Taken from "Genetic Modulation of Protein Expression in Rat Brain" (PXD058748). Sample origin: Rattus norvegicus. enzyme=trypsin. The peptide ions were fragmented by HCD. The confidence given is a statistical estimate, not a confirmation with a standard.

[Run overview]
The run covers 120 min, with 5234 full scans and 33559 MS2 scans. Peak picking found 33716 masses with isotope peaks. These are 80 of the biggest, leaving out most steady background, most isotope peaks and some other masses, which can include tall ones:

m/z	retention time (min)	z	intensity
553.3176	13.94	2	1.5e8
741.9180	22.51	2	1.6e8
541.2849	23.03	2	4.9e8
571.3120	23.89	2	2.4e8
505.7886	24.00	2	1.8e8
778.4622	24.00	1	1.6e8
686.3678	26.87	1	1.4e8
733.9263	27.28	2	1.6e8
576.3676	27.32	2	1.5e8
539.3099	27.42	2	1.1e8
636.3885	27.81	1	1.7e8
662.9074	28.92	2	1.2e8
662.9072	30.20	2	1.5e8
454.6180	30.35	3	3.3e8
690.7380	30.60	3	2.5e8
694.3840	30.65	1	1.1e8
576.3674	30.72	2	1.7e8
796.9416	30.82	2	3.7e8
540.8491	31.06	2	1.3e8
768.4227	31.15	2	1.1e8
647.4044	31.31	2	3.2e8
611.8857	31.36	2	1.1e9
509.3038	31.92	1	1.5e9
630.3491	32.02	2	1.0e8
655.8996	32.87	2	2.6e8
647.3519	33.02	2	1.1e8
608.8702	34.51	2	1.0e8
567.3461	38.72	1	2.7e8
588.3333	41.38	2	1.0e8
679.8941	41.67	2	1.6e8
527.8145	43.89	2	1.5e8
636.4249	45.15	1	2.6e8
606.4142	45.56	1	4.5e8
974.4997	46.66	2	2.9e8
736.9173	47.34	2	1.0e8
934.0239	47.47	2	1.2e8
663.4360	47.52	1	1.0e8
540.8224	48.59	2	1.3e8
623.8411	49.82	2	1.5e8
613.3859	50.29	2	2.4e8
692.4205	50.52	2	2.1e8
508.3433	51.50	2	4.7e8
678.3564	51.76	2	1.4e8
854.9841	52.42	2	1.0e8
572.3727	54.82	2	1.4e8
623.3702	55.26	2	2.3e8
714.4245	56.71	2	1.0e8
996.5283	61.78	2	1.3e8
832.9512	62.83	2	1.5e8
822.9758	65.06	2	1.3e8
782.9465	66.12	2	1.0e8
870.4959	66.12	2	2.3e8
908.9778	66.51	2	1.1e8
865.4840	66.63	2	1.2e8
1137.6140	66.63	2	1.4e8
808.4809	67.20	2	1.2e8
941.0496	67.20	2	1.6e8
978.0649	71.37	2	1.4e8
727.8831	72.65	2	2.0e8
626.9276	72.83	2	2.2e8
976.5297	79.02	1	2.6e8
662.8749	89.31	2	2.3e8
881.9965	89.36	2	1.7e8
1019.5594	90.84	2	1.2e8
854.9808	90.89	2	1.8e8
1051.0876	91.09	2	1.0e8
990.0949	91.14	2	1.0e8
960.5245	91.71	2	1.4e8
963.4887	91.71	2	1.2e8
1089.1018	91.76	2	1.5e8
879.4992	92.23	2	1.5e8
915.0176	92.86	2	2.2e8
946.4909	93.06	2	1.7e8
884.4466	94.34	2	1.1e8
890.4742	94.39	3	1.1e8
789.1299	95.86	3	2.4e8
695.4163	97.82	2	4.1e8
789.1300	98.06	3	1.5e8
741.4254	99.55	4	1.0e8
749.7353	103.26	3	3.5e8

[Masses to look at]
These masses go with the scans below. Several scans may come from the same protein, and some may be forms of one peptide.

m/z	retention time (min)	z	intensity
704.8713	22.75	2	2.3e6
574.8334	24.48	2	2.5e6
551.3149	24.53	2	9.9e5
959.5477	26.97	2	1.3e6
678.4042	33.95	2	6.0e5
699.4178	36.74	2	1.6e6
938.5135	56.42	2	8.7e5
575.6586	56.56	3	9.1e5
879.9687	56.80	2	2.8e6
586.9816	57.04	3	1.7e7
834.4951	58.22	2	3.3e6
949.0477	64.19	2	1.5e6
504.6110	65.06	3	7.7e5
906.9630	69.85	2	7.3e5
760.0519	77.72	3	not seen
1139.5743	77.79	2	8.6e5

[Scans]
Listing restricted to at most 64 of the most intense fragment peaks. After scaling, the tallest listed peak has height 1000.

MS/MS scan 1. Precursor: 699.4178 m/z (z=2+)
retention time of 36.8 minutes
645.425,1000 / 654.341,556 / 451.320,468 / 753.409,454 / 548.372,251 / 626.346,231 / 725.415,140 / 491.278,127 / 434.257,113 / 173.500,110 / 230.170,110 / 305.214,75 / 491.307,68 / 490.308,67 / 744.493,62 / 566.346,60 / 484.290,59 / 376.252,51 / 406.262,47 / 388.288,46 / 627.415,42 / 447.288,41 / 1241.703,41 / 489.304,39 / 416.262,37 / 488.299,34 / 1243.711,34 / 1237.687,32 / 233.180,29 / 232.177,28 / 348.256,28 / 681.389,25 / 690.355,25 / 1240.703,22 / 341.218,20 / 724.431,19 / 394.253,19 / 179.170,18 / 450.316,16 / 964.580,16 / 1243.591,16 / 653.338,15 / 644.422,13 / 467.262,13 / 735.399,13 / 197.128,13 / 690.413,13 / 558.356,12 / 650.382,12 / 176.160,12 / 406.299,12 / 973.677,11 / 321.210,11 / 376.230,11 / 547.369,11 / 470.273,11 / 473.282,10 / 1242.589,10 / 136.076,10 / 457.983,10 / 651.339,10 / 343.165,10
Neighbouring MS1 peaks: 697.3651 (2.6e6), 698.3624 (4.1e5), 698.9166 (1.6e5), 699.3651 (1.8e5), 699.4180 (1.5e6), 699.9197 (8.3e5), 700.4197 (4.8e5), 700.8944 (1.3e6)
Ranking:
1. (tmtpro)-EGYVPPK(tmtpro) | 98%
Peak annotations:
y1 451.320
y2 548.372
y3 645.425
y4 744.493
y6 964.580
b1 434.257
b2 491.278
b3 654.341
b4 753.409
y3-H2O 627.415
b4-H2O 735.399
a1 406.262
a3 626.346
a4 725.415
prec-H2O++ 690.413
int(VP) 197.128
Y immonium 136.076
whole tag 305.214

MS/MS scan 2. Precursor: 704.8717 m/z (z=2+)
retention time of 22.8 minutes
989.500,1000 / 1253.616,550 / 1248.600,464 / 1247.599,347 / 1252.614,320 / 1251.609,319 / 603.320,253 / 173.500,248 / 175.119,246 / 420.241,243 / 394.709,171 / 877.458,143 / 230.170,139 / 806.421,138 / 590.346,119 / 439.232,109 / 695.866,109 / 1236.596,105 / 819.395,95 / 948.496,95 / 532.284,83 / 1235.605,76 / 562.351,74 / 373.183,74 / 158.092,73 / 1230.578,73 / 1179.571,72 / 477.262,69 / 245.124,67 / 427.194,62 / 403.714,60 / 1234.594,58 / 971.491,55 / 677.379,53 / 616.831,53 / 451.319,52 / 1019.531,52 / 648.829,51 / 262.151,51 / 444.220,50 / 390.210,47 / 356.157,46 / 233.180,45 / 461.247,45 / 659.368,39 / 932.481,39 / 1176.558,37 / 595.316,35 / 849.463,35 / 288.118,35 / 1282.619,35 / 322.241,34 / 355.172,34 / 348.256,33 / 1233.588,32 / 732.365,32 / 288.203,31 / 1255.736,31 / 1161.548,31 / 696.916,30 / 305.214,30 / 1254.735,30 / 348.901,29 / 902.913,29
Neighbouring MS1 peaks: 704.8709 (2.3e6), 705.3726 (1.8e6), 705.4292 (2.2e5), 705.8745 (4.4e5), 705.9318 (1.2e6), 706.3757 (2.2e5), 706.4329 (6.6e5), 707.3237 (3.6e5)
Ranking:
1. (tmtpro)-DGLSEAAAQSR | 99%
Peak annotations:
y1 175.119
y2 262.151
y3 390.210
y4 461.247
y5 532.284
y6 603.320
y7 732.365
y8 819.395
y9 932.481
y10 989.500
b1 420.241
b2 477.262
b3 590.346
b4 677.379
b5 806.421
b6 877.458
b7 948.496
b8 1019.531
y1-NH3 158.092
y2-NH3 245.124
y3-NH3 373.183
y4-NH3 444.220
y10-H2O 971.491
b4-H2O 659.368
a3 562.351
a6 849.463
prec-H2O++ 695.866
int(SEA) 288.118
whole tag 305.214

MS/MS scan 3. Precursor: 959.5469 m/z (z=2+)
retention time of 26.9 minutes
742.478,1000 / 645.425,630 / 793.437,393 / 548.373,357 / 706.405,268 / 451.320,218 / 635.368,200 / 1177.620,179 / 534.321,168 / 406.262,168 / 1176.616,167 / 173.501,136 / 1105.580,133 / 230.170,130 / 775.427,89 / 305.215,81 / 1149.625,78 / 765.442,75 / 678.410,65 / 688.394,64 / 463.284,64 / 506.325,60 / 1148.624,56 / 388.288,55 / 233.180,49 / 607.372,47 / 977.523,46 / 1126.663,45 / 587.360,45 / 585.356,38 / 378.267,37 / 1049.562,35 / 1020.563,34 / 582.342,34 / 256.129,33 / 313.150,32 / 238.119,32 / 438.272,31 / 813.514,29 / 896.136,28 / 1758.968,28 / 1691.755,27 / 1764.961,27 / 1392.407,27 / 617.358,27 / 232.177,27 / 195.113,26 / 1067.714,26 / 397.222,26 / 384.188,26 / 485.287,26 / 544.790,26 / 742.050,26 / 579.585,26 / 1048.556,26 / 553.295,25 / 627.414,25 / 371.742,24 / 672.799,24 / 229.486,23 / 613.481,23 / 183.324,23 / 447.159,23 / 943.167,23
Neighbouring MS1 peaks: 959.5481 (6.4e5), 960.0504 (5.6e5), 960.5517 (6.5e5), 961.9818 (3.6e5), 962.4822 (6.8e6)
Ranking:
1. (tmtpro)-TGATASPSAGAPPPK(tmtpro) | 99%
Peak annotations:
y1 451.320
y2 548.373
y3 645.425
y4 742.478
y5 813.514
b1 406.262
b2 463.284
b3 534.321
b4 635.368
b5 706.405
b6 793.437
b8 977.523
b9 1048.556
b10 1105.580
b11 1176.616
y3-H2O 627.414
b4-H2O 617.358
b5-H2O 688.394
b6-H2O 775.427
a1 378.267
a3 506.325
a4 607.372
a5 678.410
a6 765.442
a9 1020.563
a11 1148.624
int(PP) 195.113
int(ASP-H2O) 238.119
int(ASP) 256.129
int(PSAG) 313.150
int(PSAGA) 384.188
whole tag 305.215
a11 isotope 1149.625
b11 isotope 1177.620

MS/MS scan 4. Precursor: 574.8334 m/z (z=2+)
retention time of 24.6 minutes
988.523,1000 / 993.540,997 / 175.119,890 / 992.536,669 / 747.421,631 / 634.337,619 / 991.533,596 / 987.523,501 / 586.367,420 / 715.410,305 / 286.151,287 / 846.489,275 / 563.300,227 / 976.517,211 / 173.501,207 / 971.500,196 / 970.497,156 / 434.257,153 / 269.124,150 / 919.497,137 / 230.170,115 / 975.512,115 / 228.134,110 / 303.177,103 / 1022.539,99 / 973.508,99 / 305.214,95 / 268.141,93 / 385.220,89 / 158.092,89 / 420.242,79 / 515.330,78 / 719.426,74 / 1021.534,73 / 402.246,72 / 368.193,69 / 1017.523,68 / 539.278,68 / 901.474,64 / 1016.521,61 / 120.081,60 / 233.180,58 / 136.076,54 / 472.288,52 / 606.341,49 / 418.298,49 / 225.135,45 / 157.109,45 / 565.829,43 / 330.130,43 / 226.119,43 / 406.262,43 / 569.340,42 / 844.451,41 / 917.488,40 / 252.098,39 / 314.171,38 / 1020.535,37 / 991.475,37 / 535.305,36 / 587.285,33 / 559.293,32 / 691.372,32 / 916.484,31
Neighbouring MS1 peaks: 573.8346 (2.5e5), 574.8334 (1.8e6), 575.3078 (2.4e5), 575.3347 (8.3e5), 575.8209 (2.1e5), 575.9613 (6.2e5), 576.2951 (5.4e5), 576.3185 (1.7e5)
Ranking:
1. (tmtpro)-EEALVQR | 99%
Peak annotations:
y1 175.119
y2 303.177
y3 402.246
y4 515.330
y5 586.367
y6 715.410
b1 434.257
b2 563.300
b3 634.337
b4 747.421
b5 846.489
y1-H2O 157.109
y1-NH3 158.092
y2-NH3 286.151
y3-NH3 385.220
y5-NH3 569.340
a1 406.262
a2 535.305
a3 606.341
a4 719.426
prec-H2O++ 565.829
int(EAL) 314.171
whole tag 305.214

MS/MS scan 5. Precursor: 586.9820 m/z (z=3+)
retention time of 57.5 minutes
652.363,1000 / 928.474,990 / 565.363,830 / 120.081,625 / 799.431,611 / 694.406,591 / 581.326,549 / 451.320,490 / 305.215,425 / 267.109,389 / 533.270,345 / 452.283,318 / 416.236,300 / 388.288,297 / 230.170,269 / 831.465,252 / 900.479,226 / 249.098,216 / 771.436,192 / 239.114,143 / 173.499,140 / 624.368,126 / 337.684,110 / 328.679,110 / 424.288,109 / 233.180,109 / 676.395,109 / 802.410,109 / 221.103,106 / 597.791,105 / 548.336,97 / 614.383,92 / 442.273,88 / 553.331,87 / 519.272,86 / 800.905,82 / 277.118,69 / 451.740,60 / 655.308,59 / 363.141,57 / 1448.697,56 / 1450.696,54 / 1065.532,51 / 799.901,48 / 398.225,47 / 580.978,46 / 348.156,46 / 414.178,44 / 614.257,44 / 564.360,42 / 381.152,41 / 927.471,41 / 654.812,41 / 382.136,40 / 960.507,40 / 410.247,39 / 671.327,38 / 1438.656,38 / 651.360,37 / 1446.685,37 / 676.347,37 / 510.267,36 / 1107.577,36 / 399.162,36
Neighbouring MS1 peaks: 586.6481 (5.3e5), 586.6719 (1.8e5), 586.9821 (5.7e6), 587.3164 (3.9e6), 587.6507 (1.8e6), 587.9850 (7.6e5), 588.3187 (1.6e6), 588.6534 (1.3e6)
Ranking:
1. (tmtpro)-FEAFEHENK(tmtpro) | 99%
Peak annotations:
y1 451.320
y2 565.363
y3 694.406
y4 831.465
y4++ 416.236
y5 960.507
y6 1107.577
b1 452.283
b2 581.326
b3 652.363
b4 799.431
b5 928.474
b6 1065.532
b6++ 533.270
b7++ 597.791
b8++ 654.812
y2-NH3 548.336
y3-H2O 676.395
a1 424.288
a2 553.331
a3 624.368
a4 771.436
a5 900.479
prec-H2O+++ 580.978
int(EH-CO) 239.114
int(EH-H2O) 249.098
int(EH) 267.109
int(FE) 277.118
int(EAF) 348.156
int(HEN-H2O) 363.141
int(HEN) 381.152
int(FEH) 414.178
F immonium 120.081
whole tag 305.215
b8++ isotope 655.308

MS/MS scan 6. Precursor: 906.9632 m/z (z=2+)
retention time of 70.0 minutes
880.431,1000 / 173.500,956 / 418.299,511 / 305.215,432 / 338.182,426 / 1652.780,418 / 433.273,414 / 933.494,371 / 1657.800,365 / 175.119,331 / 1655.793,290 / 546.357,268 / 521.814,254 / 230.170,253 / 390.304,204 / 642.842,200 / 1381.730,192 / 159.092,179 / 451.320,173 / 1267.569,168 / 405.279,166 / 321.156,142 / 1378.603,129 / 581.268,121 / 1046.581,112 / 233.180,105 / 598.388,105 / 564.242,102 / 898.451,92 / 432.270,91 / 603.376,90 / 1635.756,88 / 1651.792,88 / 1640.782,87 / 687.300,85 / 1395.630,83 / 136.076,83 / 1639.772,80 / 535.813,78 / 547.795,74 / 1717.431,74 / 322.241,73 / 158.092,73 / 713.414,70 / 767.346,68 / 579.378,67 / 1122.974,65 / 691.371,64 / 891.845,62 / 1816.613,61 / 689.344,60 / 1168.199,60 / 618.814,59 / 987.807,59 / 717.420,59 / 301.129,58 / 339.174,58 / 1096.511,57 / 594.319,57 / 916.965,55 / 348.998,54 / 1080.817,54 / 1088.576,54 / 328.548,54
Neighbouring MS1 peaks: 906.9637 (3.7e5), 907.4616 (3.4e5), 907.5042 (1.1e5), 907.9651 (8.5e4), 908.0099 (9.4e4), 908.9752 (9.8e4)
Ranking:
1. (tmtpro)-LQGNTDLWNEYR | 99%
Peak annotations:
y1 175.119
y2 338.182
y4 581.268
y5 767.346
y6 880.431
y8 1096.511
y10 1267.569
y11 1395.630
b1 418.299
b2 546.357
b3 603.376
b4 717.420
b6 933.494
b7 1046.581
y1-NH3 158.092
y2-NH3 321.156
y4-NH3 564.242
y11-NH3 1378.603
a1 390.304
prec-NH3++ 898.451
int(WN) 301.129
Y immonium 136.076
W immonium 159.092
whole tag 305.215

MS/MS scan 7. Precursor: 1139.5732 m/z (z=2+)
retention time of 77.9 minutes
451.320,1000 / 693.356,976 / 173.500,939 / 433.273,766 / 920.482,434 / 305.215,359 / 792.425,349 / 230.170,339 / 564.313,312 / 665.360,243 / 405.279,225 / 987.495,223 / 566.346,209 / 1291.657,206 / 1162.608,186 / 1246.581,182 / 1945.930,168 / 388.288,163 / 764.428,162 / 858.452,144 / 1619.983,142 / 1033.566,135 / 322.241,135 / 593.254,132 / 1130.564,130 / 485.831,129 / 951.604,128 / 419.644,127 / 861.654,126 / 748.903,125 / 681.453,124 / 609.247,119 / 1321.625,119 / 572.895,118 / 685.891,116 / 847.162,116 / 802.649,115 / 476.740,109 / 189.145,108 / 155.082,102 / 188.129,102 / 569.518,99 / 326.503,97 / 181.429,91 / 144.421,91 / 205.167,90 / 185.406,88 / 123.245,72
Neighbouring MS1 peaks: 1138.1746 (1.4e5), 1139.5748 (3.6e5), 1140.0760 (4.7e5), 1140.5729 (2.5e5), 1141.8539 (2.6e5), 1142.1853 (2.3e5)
Ranking:
1. (tmtpro)-QMEVQLEEEYEDK(tmtpro) | 99%
Peak annotations:
y1 451.320
y2 566.346
y4 858.452
y5 987.495
b1 433.273
b2 564.313
b3 693.356
b4 792.425
b5 920.482
b6 1033.566
b7 1162.608
b8 1291.657
a1 405.279
a3 665.360
a4 764.428
prec-H2O++ 1130.564
whole tag 305.215

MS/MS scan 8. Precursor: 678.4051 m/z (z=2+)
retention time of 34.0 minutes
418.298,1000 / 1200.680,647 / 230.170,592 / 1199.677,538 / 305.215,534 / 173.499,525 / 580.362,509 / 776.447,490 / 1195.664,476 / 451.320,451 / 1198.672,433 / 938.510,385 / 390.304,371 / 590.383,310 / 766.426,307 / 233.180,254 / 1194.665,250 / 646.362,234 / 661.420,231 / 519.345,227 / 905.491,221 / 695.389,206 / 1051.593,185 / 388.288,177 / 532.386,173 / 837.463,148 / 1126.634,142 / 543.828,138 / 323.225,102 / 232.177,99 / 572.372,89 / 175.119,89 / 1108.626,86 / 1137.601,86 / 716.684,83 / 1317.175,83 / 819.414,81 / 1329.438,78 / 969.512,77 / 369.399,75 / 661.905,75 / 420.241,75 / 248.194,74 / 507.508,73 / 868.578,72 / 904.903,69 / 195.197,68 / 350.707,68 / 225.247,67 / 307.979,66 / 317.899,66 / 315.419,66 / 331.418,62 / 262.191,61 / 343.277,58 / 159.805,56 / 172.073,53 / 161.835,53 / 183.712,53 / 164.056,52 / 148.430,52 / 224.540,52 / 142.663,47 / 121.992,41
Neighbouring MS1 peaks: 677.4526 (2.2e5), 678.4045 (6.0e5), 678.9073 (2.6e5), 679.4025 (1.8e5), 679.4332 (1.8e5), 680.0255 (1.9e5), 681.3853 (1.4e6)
Ranking:
1. (tmtpro)-LTAADEK(tmtpro) | 85%
2. (tmtpro)-ITAADEK(tmtpro) | 10%
Peak annotations, taking the likeliest candidate:
y1 451.320
y2 580.362
y3 695.389
y4 766.426
y5 837.463
y6 938.510
b1 418.298
b2 519.345
b3 590.383
b4 661.420
b5 776.447
b6 905.491
b3-H2O 572.372
a1 390.304
whole tag 305.215

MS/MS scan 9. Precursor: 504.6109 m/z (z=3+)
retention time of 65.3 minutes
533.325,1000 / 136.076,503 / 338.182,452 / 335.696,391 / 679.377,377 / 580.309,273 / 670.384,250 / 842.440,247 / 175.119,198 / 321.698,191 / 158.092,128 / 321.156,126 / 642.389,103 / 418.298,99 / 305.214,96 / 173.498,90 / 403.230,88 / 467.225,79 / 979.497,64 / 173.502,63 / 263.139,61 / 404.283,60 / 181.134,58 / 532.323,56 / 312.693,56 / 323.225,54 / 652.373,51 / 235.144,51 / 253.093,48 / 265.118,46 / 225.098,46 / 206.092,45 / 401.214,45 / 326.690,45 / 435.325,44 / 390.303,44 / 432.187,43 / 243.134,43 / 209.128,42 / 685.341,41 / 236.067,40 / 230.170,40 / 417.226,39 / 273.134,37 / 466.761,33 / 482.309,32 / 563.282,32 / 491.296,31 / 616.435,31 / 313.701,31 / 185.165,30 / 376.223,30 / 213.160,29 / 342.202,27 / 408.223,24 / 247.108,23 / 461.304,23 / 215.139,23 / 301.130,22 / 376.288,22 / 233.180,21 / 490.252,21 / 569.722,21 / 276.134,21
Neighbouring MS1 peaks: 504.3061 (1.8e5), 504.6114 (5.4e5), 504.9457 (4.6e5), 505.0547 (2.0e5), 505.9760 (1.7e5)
Ranking:
1. (tmtpro)-IDHYVLEYR | 99%
Peak annotations:
y1 175.119
y2 338.182
y3 467.225
y4 580.309
y5 679.377
y6 842.440
y7 979.497
y7++ 490.252
b1 418.298
b2 533.325
b3 670.384
b3++ 335.696
b4++ 417.226
b5++ 466.761
y1-NH3 158.092
y2-NH3 321.156
y4-NH3 563.282
b3-H2O 652.373
b3-H2O++ 326.690
b4-H2O++ 408.223
a1 390.303
a3 642.389
int(VL-CO) 185.165
int(VL) 213.160
int(LE-CO) 215.139
int(DH-CO) 225.098
int(YV-CO) 235.144
int(LE) 243.134
int(DH) 253.093
int(YV) 263.139
int(HY-CO) 273.134
int(HY) 301.130
int(VLE) 342.202
int(YVL) 376.223
Y immonium 136.076
whole tag 305.214

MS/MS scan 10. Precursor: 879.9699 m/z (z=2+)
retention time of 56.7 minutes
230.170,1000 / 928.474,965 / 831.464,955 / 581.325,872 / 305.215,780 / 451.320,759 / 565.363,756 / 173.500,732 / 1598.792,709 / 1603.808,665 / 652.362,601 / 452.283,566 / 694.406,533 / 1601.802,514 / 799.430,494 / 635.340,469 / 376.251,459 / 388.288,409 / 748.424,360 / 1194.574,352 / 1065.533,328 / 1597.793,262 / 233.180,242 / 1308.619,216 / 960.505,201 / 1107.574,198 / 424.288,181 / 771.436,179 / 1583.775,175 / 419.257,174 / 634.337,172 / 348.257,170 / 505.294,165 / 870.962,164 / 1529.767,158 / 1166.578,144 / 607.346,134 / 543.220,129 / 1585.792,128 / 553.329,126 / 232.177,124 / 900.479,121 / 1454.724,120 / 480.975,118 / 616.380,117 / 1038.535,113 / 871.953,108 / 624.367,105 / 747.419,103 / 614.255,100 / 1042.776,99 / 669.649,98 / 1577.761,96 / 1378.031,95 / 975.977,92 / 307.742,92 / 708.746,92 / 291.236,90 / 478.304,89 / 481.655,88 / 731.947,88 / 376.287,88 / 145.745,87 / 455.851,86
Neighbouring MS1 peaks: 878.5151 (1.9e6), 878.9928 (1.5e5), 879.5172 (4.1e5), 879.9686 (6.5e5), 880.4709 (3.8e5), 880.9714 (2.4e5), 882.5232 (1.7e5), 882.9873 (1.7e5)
The same neutral mass as scan 5, in a different charge state. The peaks in common include that scan's b5, b6, y1, y2, y3, y4, y5 and y6.
Ranking:
1. (tmtpro)-FEAFEHENK(tmtpro) | 99%
Peak annotations:
y1 451.320
y2 565.363
y3 694.406
y4 831.464
y5 960.505
y6 1107.574
b1 452.283
b2 581.325
b3 652.362
b4 799.430
b5 928.474
b6 1065.533
b7 1194.574
b8 1308.619
a1 424.288
a2 553.329
a3 624.367
a4 771.436
a5 900.479
a7 1166.578
prec-H2O++ 870.962
int(FEHE) 543.220
whole tag 305.215

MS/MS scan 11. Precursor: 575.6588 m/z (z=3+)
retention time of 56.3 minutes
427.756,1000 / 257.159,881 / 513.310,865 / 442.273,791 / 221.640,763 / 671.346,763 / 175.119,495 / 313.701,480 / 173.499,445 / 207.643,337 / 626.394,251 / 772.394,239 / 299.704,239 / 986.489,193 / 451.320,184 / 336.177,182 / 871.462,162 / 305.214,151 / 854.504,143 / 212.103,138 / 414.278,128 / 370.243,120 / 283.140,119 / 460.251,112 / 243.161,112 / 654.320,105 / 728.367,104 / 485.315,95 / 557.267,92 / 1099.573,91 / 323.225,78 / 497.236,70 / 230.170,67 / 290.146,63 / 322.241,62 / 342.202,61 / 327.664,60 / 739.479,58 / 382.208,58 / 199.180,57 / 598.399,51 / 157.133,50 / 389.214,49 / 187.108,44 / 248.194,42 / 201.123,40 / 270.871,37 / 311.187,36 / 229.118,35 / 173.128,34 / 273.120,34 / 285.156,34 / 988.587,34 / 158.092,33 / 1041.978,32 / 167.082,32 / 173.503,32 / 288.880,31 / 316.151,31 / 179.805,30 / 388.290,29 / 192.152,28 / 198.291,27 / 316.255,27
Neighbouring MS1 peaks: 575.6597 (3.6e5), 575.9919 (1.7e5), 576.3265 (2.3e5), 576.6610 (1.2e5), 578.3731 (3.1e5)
Ranking:
1. (tmtpro)-HALLDVTPNAVDR | 99%
Peak annotations:
y1 175.119
y2 290.146
y3 389.214
y4 460.251
y6 671.346
y6++ 336.177
y7 772.394
y8 871.462
y9 986.489
y10 1099.573
b1 442.273
b1++ 221.640
b2 513.310
b2++ 257.159
b3 626.394
b3++ 313.701
b4 739.479
b4++ 370.243
b5 854.504
b5++ 427.756
y1-NH3 158.092
y2-NH3 273.120
y5-NH3 557.267
y6-NH3 654.320
y6-NH3++ 327.664
a1 414.278
a2 485.315
a3 598.399
int(VT-CO) 173.128
int(VT) 201.123
int(PN) 212.103
int(LD) 229.118
int(PNA) 283.140
int(NAV) 285.156
int(DVT) 316.151
int(LLD) 342.202
int(PNAV) 382.208
int(PNAVD) 497.236
whole tag 305.214

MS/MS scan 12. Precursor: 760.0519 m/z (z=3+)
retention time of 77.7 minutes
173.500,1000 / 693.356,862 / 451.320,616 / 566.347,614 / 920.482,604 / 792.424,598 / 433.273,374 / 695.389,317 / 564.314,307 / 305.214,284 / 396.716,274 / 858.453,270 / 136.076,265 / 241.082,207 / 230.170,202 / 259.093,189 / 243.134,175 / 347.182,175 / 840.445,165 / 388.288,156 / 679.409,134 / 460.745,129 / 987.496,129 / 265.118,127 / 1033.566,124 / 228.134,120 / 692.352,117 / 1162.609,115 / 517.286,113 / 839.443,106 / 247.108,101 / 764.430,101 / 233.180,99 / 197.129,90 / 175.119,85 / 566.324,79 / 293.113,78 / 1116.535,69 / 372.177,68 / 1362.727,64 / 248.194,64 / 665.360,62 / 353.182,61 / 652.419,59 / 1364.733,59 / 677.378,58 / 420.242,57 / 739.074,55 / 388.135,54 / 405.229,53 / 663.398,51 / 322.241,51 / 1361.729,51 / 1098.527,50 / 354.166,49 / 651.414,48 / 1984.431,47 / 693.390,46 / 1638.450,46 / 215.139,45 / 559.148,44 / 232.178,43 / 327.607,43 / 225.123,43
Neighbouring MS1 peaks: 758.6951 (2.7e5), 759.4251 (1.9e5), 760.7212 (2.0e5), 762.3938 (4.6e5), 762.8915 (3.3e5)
The same neutral mass as scan 7, in a different charge state and at about the same time. The peaks in common include scan 7's b4, b5, b6, b7, y1, y2, y4 and y5.
Ranking:
1. (tmtpro)-QMEVQLEEEYEDK(tmtpro) | 99%
Peak annotations:
y1 451.320
y2 566.347
y3 695.389
y4 858.453
y5 987.496
y6 1116.535
b1 433.273
b2 564.314
b3 693.356
b4 792.424
b5 920.482
b6 1033.566
b7 1162.609
y3-H2O 677.378
y4-H2O 840.445
y6-H2O 1098.527
a3 665.360
a4 764.430
int(LE-CO) 215.139
int(LE-H2O) 225.123
int(VQ) 228.134
int(EE-H2O) 241.082
int(LE) 243.134
int(EE) 259.093
int(EY-CO) 265.118
int(EY) 293.113
int(LEE-H2O) 354.166
int(LEE) 372.177
int(EEE) 388.135
Y immonium 136.076
whole tag 305.214

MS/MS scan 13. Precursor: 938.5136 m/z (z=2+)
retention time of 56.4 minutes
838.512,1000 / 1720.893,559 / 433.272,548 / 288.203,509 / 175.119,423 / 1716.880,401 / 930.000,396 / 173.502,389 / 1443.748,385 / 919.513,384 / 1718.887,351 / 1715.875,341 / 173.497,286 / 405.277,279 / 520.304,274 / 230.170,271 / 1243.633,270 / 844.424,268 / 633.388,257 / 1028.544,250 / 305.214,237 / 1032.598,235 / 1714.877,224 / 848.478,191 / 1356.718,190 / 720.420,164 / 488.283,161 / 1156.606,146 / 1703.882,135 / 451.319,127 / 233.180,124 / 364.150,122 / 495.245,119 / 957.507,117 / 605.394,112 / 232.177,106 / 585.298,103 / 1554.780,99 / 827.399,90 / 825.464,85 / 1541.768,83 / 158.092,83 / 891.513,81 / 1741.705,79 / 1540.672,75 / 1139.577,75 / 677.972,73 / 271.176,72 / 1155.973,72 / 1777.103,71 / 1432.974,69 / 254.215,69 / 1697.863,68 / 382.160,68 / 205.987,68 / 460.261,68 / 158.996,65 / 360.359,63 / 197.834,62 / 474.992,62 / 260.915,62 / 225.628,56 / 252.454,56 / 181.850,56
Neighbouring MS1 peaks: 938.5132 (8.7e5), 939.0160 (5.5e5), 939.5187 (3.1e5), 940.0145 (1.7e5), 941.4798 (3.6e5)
Ranking:
1. (tmtpro)-QSLSQALNQNAELR | 99%
Peak annotations:
y1 175.119
y2 288.203
y4 488.283
y7 844.424
y8 957.507
y9 1028.544
y10 1156.606
y11 1243.633
y12 1356.718
y13 1443.748
b1 433.272
b2 520.304
b3 633.388
b4 720.420
b5 848.478
b6 919.513
b7 1032.598
y1-NH3 158.092
y2-NH3 271.176
y5-NH3 585.298
y7-NH3 827.399
y10-NH3 1139.577
a1 405.277
a3 605.394
prec-NH3++ 930.000
whole tag 305.214

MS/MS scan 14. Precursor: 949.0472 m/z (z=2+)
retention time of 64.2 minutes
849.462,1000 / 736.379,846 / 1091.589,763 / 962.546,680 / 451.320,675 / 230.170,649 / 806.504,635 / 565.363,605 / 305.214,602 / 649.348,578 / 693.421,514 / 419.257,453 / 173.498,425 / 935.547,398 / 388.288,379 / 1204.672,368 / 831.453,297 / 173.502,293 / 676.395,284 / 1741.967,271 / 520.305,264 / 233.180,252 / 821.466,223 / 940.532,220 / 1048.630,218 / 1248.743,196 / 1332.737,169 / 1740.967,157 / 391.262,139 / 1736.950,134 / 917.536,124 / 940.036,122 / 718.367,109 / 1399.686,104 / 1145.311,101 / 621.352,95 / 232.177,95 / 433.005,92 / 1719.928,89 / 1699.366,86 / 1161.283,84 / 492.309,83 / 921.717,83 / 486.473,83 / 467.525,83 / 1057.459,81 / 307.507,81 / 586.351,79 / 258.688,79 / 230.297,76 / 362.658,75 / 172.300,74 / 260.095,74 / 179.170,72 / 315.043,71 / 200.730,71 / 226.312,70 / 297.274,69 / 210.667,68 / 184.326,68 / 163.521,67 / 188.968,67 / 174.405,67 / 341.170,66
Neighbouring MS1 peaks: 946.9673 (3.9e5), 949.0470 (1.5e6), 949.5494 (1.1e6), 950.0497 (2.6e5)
Ranking:
1. (tmtpro)-NTESIIELQNK(tmtpro) | 99%
Peak annotations:
y1 451.320
y2 565.363
y3 693.421
y4 806.504
y5 935.547
y6 1048.630
y8 1248.743
b1 419.257
b2 520.305
b3 649.348
b4 736.379
b5 849.462
b6 962.546
b7 1091.589
b8 1204.672
b9 1332.737
y3-NH3 676.395
y5-H2O 917.536
b4-H2O 718.367
b5-H2O 831.453
a1 391.262
a2 492.309
a3 621.352
a5 821.466
prec-H2O++ 940.036
prec-NH3++ 940.532
whole tag 305.214

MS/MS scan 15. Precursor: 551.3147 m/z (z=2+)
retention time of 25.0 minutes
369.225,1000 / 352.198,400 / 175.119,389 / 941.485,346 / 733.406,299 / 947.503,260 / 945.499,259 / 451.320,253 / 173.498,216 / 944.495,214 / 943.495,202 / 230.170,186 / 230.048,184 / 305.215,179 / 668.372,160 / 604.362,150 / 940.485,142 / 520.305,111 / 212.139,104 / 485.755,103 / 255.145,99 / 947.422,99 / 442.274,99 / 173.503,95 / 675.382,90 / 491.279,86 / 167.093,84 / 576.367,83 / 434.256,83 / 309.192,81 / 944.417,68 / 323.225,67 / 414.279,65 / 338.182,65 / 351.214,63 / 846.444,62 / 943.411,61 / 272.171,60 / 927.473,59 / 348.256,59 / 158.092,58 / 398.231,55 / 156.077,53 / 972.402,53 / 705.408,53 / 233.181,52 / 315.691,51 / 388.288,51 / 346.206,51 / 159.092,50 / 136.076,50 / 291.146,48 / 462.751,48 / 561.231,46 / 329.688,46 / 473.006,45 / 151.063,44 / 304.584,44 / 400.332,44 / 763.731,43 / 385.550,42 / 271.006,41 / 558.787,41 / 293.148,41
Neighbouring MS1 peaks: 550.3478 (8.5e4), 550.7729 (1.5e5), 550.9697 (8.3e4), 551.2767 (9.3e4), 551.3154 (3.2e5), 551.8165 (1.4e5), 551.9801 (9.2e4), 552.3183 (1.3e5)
Ranking:
1. (tmtpro)-EGIEPPR | 80%
Peak annotations:
y1 175.119
y2 272.171
y3 369.225
y6 668.372
b1 434.256
b2 491.279
b3 604.362
b4 733.406
y1-NH3 158.092
y2-NH3 255.145
y3-H2O 351.214
y3-NH3 352.198
a3 576.367
a4 705.408
whole tag 305.215

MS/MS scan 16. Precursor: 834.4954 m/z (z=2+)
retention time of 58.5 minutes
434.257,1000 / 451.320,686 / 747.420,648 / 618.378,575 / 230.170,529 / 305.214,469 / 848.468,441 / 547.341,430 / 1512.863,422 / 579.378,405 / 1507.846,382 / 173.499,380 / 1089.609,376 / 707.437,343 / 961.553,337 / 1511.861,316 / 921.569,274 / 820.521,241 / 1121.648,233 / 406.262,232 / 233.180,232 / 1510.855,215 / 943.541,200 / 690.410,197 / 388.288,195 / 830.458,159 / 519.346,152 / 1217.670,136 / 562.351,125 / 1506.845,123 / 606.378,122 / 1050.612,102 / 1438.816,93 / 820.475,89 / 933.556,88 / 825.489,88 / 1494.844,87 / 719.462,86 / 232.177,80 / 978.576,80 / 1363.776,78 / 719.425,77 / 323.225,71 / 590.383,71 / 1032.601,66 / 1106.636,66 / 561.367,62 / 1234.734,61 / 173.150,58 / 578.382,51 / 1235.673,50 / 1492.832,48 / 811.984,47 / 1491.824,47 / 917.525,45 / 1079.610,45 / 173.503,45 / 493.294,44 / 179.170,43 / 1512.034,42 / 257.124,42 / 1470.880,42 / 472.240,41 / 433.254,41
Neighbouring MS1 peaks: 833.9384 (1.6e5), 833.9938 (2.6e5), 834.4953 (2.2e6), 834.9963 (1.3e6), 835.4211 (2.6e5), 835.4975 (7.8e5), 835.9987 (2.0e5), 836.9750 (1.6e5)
Ranking:
1. (tmtpro)-ELAETLQQK(tmtpro) | 99%
Peak annotations:
y1 451.320
y2 579.378
y3 707.437
y4 820.521
y5 921.569
y6 1050.612
y7 1121.648
y8 1234.734
b1 434.257
b2 547.341
b3 618.378
b4 747.420
b5 848.468
b6 961.553
b7 1089.609
b8 1217.670
y2-H2O 561.367
y2-NH3 562.351
y3-NH3 690.410
y6-H2O 1032.601
b5-H2O 830.458
b6-H2O 943.541
a1 406.262
a2 519.346
a3 590.383
a4 719.425
a5 820.475
a6 933.556
prec-H2O++ 825.489
int(QQ) 257.124
int(ETLQ) 472.240
whole tag 305.214

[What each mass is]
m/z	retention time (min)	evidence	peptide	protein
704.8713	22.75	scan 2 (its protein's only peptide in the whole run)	(tmtpro)-DGLSEAAAQSR	Coasy (rests on one peptide)
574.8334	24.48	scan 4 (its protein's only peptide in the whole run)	(tmtpro)-EEALVQR	Cdc37l1 (rests on one peptide)
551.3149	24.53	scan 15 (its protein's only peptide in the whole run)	(tmtpro)-EGIEPPR (uncertain)	Pcif1, if the peptide is right (rests on one peptide)
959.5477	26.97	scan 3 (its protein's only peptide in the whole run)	(tmtpro)-TGATASPSAGAPPPK(tmtpro)	Akap1 (rests on one peptide)
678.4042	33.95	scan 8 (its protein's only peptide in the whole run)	(tmtpro)-LTAADEK(tmtpro)	Mia3 (rests on one peptide)
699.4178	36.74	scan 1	(tmtpro)-EGYVPPK(tmtpro)	Coro6
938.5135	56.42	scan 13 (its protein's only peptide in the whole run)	(tmtpro)-QSLSQALNQNAELR	Osbpl6 (rests on one peptide)
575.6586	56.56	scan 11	(tmtpro)-HALLDVTPNAVDR	Tjp1
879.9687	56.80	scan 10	(tmtpro)-FEAFEHENK(tmtpro)	Vps29
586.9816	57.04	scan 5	(tmtpro)-FEAFEHENK(tmtpro)	Vps29
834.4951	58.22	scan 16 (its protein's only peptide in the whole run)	(tmtpro)-ELAETLQQK(tmtpro)	Ptrhd1 (rests on one peptide)
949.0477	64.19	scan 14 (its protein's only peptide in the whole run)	(tmtpro)-NTESIIELQNK(tmtpro)	Tub (rests on one peptide)
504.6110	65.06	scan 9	(tmtpro)-IDHYVLEYR	Fsd1
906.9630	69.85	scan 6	(tmtpro)-LQGNTDLWNEYR	Epm2aip1
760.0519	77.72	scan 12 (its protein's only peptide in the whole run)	(tmtpro)-QMEVQLEEEYEDK(tmtpro)	Myo18a (rests on one peptide)
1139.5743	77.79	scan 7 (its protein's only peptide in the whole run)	(tmtpro)-QMEVQLEEEYEDK(tmtpro)	Myo18a (rests on one peptide)